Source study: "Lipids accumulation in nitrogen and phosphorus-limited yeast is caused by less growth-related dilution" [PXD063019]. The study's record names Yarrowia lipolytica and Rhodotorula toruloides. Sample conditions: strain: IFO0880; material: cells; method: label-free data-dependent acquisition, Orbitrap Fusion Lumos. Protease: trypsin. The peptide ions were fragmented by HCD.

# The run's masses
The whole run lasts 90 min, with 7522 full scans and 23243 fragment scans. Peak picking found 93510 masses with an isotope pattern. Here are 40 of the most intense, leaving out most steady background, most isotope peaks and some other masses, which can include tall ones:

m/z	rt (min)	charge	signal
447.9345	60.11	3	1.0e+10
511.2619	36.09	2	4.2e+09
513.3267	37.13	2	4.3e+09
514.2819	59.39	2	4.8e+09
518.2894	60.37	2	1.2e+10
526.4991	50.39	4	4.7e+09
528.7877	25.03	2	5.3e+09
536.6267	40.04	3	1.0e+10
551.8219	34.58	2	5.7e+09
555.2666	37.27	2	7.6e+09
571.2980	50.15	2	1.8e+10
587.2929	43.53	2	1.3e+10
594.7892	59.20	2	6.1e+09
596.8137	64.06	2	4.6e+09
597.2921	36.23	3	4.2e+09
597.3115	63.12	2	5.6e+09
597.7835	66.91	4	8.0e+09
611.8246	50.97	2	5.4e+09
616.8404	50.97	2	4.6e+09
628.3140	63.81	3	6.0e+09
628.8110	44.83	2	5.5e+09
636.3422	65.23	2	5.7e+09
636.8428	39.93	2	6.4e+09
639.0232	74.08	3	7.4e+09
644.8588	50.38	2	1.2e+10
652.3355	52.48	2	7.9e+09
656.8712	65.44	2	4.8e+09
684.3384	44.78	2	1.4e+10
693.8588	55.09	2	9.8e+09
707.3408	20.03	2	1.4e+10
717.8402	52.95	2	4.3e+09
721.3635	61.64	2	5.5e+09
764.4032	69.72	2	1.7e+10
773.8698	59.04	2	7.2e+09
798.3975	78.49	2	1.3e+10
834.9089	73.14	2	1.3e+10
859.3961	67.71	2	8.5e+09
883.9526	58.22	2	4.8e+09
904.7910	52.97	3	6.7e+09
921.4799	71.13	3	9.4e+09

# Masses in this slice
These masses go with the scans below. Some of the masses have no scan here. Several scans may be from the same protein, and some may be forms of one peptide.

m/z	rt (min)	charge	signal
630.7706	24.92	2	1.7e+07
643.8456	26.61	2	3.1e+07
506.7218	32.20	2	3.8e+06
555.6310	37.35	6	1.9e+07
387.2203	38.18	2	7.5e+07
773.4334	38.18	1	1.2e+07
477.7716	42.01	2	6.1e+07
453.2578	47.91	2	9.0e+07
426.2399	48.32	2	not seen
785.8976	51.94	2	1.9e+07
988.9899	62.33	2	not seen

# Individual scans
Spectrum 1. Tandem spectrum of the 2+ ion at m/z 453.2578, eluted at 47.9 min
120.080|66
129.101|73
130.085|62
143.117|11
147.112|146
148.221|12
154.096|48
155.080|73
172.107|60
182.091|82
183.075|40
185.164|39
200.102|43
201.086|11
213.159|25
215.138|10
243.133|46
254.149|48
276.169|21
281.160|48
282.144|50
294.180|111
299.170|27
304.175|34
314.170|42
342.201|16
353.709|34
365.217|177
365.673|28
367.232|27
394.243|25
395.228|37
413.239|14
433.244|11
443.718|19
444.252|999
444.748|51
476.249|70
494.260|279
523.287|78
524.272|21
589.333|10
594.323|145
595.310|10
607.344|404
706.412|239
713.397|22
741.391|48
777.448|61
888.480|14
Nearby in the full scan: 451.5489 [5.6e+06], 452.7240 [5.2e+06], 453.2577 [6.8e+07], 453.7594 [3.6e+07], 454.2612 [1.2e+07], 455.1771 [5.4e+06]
Best hit: QAVLEAFK (99%)
Source protein: alpha-1,2-Mannosidase (AAT19DRAFT_8932, A0A2T0AIP5)
Identified fragments: 147.112 y1, 294.180 y2, 365.217 y3, 494.260 y4, 607.344 y5, 304.175 y5^2+, 706.412 y6, 353.709 y6^2+, 777.448 y7, 200.102 b2, 299.170 b3, 129.101 y1-H2O, 130.085 y1-NH3, 276.169 y2-H2O, 476.249 y4-H2O, 589.333 y5-H2O, 182.091 b2-H2O, 183.075 b2-NH3, 281.160 b3-H2O, 282.144 b3-NH3, 394.243 b4-H2O, 395.228 b4-NH3, 523.287 b5-H2O, 524.272 b5-NH3, 594.323 b6-H2O, 595.310 b6-NH3, 741.391 b7-H2O, 172.107 a2, 444.252 p-H2O^2+, 444.748 p-NH3^2+, 185.164 VL-CO internal, 201.086 EA internal, 213.159 VL internal, 215.138 LE-CO internal, 243.133 LE internal, 314.170 LEA internal, 342.201 VLE internal, 413.239 AVLE internal, 120.080 immonium F

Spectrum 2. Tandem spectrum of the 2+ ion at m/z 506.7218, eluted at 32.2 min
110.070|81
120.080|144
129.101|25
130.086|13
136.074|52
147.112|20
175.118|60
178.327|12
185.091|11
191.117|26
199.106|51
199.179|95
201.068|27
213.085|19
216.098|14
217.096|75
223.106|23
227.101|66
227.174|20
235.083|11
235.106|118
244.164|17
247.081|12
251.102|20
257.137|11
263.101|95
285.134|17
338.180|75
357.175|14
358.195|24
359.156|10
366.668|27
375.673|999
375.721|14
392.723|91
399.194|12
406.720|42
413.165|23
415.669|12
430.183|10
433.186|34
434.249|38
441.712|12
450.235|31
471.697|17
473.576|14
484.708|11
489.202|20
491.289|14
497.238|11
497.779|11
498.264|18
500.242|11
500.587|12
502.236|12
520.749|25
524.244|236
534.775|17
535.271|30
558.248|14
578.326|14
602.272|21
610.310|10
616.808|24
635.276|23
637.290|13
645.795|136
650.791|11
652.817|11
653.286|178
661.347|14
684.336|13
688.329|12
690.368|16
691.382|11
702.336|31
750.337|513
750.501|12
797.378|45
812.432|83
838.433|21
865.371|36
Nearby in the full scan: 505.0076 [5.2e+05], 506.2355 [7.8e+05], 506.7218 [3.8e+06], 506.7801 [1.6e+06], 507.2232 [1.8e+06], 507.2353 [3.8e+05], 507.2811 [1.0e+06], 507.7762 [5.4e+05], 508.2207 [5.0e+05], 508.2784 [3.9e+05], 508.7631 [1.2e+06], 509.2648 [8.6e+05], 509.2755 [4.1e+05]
Best hit: FDPEGEYR (99%)
Source protein: C-3 sterol dehydrogenase (FGENESH: predicted gene_4.198, A0A0K3CH90)
Identified fragments: 175.118 y1, 338.180 y2, 524.244 y4, 653.286 y5, 750.337 y6, 375.673 y6^2+, 865.371 y7, 433.186 y7^2+, 263.101 b2, 635.276 y5-H2O, 366.668 y6-H2O^2+, 235.106 a2, 185.091 DP-CO internal, 199.106 PE-CO internal, 213.085 DP internal, 227.101 PE internal, 413.165 PEGE internal, 120.080 immonium F, 136.074 immonium Y

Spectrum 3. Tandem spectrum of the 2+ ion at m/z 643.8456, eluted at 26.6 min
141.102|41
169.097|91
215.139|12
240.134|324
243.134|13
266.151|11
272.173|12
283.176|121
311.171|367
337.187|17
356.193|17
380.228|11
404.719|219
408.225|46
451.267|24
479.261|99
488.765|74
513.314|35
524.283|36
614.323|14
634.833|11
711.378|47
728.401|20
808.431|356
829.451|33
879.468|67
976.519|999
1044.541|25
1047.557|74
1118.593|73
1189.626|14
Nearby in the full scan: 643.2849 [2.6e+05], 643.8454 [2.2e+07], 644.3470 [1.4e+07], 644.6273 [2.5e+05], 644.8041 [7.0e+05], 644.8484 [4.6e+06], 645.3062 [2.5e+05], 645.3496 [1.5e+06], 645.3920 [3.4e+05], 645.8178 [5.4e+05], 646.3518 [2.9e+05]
Best hit: PAAAPAPPPSSAPR (99%)
Source protein: alpha-1,2-Mannosidase (AAT19DRAFT_8932, A0A2T0AIP5)
Identified fragments: 272.173 y2, 614.323 y6, 711.378 y7, 356.193 y7^2+, 808.431 y8, 404.719 y8^2+, 879.468 y9, 976.519 y10, 488.765 y10^2+, 1047.557 y11, 524.283 y11^2+, 1118.593 y12, 1189.626 y13, 169.097 b2, 240.134 b3, 311.171 b4, 408.225 b5, 479.261 b6, 141.102 a2, 283.176 a4, 380.228 a5, 451.267 a6, 266.151 PAP internal, 337.187 APAP internal

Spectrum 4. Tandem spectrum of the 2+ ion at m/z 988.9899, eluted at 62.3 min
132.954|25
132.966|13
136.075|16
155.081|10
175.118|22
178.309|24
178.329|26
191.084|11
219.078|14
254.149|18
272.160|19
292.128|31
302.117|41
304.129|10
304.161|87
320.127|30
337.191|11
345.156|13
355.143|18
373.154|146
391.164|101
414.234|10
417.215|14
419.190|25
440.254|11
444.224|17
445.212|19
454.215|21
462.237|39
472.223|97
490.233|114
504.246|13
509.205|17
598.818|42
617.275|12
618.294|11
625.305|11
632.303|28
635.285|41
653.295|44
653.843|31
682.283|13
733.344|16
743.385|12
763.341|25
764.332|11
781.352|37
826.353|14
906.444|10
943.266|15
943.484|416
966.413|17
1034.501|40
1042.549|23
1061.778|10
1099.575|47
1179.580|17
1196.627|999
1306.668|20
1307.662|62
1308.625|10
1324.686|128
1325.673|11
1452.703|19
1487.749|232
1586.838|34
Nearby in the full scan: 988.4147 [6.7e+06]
Best hit: SMTAVYQPGVPLTNVDER (99%)
Source protein: C-3 sterol dehydrogenase (FGENESH: predicted gene_4.198, A0A0K3CH90)
Identified fragments: 175.118 y1, 304.161 y2, 419.190 y3, 632.303 y5, 733.344 y6, 943.484 y8, 1042.549 y9, 1099.575 y10, 1196.627 y11, 598.818 y11^2+, 1324.686 y12, 1487.749 y13, 219.078 b2, 320.127 b3, 391.164 b4, 490.233 b5, 653.295 b6, 781.352 b7, 1034.501 b10, 1306.668 y12-H2O, 1307.662 y12-NH3, 653.843 y12-H2O^2+, 302.117 b3-H2O, 373.154 b4-H2O, 472.223 b5-H2O, 635.285 b6-H2O, 763.341 b7-H2O, 764.332 b7-NH3, 191.084 a2, 292.128 a3, 462.237 a5, 625.305 a6, 155.081 PG internal, 254.149 PGV internal, 272.160 TAV internal, 136.075 immonium Y

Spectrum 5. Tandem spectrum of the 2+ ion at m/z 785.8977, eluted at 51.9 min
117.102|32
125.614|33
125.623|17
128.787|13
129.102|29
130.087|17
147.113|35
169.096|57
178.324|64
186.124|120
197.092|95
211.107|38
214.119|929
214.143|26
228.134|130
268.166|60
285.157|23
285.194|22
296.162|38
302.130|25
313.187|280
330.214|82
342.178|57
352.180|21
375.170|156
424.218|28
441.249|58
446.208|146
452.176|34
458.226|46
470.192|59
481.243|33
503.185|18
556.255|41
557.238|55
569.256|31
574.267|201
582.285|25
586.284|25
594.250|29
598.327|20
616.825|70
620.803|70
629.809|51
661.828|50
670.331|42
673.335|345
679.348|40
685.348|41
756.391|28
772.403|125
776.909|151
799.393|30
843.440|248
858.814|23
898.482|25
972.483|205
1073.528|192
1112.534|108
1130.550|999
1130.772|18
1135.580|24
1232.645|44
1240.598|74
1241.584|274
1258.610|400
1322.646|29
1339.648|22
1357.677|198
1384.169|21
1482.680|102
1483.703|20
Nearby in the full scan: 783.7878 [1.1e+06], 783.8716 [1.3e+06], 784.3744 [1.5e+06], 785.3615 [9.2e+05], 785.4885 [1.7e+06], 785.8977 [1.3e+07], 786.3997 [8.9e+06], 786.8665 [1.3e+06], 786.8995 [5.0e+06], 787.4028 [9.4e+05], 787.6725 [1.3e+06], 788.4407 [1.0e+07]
Best hit: VNVQGTEAVVQAC(nem)K (99%)
Source protein: C-3 sterol dehydrogenase (FGENESH: predicted gene_4.198, A0A0K3CH90)
Identified fragments: 147.113 y1, 375.170 y2, 446.208 y3, 574.267 y4, 673.335 y5, 772.403 y6, 843.440 y7, 972.483 y8, 1073.528 y9, 1130.550 y10, 1258.610 y11, 629.809 y11^2+, 1357.677 y12, 679.348 y12^2+, 214.119 b2, 313.187 b3, 441.249 b4, 799.393 b8, 129.102 y1-H2O, 130.087 y1-NH3, 556.255 y4-H2O, 557.238 y4-NH3, 1112.534 y10-H2O, 1240.598 y11-H2O, 1241.584 y11-NH3, 620.803 y11-H2O^2+, 197.092 b2-NH3, 296.162 b3-NH3, 424.218 b4-NH3, 481.243 b5-NH3, 582.285 b6-NH3, 186.124 a2, 285.194 a3, 228.134 VQ internal, 285.157 VQG internal, 342.178 NVQ internal

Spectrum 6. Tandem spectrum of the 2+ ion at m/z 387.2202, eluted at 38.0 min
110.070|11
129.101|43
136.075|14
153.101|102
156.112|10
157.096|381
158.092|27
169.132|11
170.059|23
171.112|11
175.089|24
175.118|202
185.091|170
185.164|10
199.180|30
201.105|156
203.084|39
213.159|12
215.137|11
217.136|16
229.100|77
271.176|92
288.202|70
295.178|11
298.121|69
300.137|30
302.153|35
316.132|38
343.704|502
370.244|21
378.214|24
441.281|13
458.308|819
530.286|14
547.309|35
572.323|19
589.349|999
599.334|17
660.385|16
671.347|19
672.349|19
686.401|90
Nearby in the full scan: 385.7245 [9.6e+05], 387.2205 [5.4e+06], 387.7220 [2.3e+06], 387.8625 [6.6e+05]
Best hit: SPMAVLR (98%)
Source protein: Ribosome biogenesis protein YTM1 (YTM1, A0A2T0AAQ5)
Identified fragments: 175.118 y1, 288.202 y2, 458.308 y4, 589.349 y5, 295.178 y5^2+, 686.401 y6, 343.704 y6^2+, 185.091 b2, 316.132 b3, 158.092 y1-NH3, 271.176 y2-NH3, 370.244 y3-NH3, 441.281 y4-NH3, 572.323 y5-NH3, 298.121 b3-H2O, 157.096 a2, 378.214 p-H2O^2+, 171.112 AV internal, 175.089 MA-CO internal, 185.164 VL-CO internal, 201.105 PM-CO internal, 203.084 MA internal, 213.159 VL internal, 229.100 PM internal, 300.137 PMA internal, 302.153 MAV internal

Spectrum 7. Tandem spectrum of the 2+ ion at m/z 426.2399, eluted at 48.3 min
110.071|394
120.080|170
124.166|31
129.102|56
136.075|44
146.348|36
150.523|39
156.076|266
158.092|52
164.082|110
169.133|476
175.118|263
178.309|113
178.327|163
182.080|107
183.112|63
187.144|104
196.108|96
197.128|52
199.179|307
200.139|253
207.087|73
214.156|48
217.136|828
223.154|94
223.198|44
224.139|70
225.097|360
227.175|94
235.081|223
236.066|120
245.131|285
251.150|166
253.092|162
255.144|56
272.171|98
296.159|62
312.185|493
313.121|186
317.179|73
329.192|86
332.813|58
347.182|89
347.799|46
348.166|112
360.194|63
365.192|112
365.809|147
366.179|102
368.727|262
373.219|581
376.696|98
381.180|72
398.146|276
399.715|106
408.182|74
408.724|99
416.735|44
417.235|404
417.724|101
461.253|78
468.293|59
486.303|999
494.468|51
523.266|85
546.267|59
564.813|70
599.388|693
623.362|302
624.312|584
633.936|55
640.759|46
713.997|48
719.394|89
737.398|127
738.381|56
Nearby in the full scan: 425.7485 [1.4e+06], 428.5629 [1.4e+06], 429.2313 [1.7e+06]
Best hit: LDHLTPR (99%)
Source protein: AP2 associated kinase 1 (FGENESH: predicted gene_1.281, A0A0K3C7H7)
Identified fragments: 175.118 y1, 272.171 y2, 373.219 y3, 486.303 y4, 623.362 y5, 312.185 y5^2+, 366.179 b3, 158.092 y1-NH3, 255.144 y2-NH3, 468.293 y4-H2O, 348.166 b3-H2O, 461.253 b4-H2O, 417.235 p-H2O^2+, 417.724 p-NH3^2+, 110.071 immonium H

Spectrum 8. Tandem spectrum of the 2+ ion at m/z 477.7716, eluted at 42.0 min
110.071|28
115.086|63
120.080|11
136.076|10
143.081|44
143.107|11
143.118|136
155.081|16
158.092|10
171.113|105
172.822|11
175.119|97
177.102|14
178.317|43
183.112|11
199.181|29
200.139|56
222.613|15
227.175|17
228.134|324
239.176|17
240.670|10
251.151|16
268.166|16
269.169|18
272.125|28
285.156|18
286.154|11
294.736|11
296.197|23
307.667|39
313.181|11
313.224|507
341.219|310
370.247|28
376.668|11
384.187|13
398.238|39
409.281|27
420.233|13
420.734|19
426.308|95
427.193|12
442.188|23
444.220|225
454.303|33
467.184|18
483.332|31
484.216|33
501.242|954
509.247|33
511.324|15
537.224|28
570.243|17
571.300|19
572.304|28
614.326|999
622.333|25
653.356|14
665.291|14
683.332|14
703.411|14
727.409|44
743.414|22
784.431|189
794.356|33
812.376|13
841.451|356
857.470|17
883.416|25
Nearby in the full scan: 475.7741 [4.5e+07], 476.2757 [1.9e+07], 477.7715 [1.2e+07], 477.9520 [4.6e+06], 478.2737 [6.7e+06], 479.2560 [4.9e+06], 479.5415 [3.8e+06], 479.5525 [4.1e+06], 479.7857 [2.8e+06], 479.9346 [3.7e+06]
Best hit: LGGIIGPGDR (99%)
Source protein: C-3 sterol dehydrogenase (FGENESH: predicted gene_4.198, A0A0K3CH90)
Identified fragments: 175.119 y1, 444.220 y4, 501.242 y5, 614.326 y6, 307.667 y6^2+, 727.409 y7, 784.431 y8, 841.451 y9, 171.113 b2, 228.134 b3, 341.219 b4, 454.303 b5, 511.324 b6, 158.092 y1-NH3, 427.193 y4-NH3, 484.216 y5-NH3, 143.118 a2, 200.139 a3, 313.224 a4, 426.308 a5, 483.332 a6, 155.081 GP internal, 199.181 II-CO internal, 227.175 II internal, 268.166 IGP internal

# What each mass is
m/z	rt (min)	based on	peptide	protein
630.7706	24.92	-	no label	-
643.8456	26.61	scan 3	PAAAPAPPPSSAPR	alpha-1,2-Mannosidase (A0A2T0AIP5)
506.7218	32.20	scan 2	FDPEGEYR	C-3 sterol dehydrogenase (A0A0K3CH90)
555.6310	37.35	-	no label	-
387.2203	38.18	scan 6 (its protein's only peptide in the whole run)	SPMAVLR	YTM1 (rests on one peptide)
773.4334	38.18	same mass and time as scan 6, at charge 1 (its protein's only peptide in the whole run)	SPMAVLR	YTM1 (rests on one peptide)
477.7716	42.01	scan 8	LGGIIGPGDR	C-3 sterol dehydrogenase (A0A0K3CH90)
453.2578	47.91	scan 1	QAVLEAFK	alpha-1,2-Mannosidase (A0A2T0AIP5)
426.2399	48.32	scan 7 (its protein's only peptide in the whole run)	LDHLTPR	AP2 associated kinase 1 (A0A0K3C7H7) (rests on one peptide)
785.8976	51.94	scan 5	VNVQGTEAVVQAC(nem)K	C-3 sterol dehydrogenase (A0A0K3CH90)
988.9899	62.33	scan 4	SMTAVYQPGVPLTNVDER	C-3 sterol dehydrogenase (A0A0K3CH90)

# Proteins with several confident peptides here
- Scans 1 and 3: 2 peptides of alpha-1,2-Mannosidase (AAT19DRAFT_8932, A0A2T0AIP5). These scans cover residues 13-26 and 89-96 of its 576 residues.
- Scans 2, 4, 5 and 8: 4 peptides of C-3 sterol dehydrogenase (FGENESH: predicted gene_4.198, A0A0K3CH90). These scans cover residues 65-72, 114-127, 139-156 and 196-205 of its 757 residues.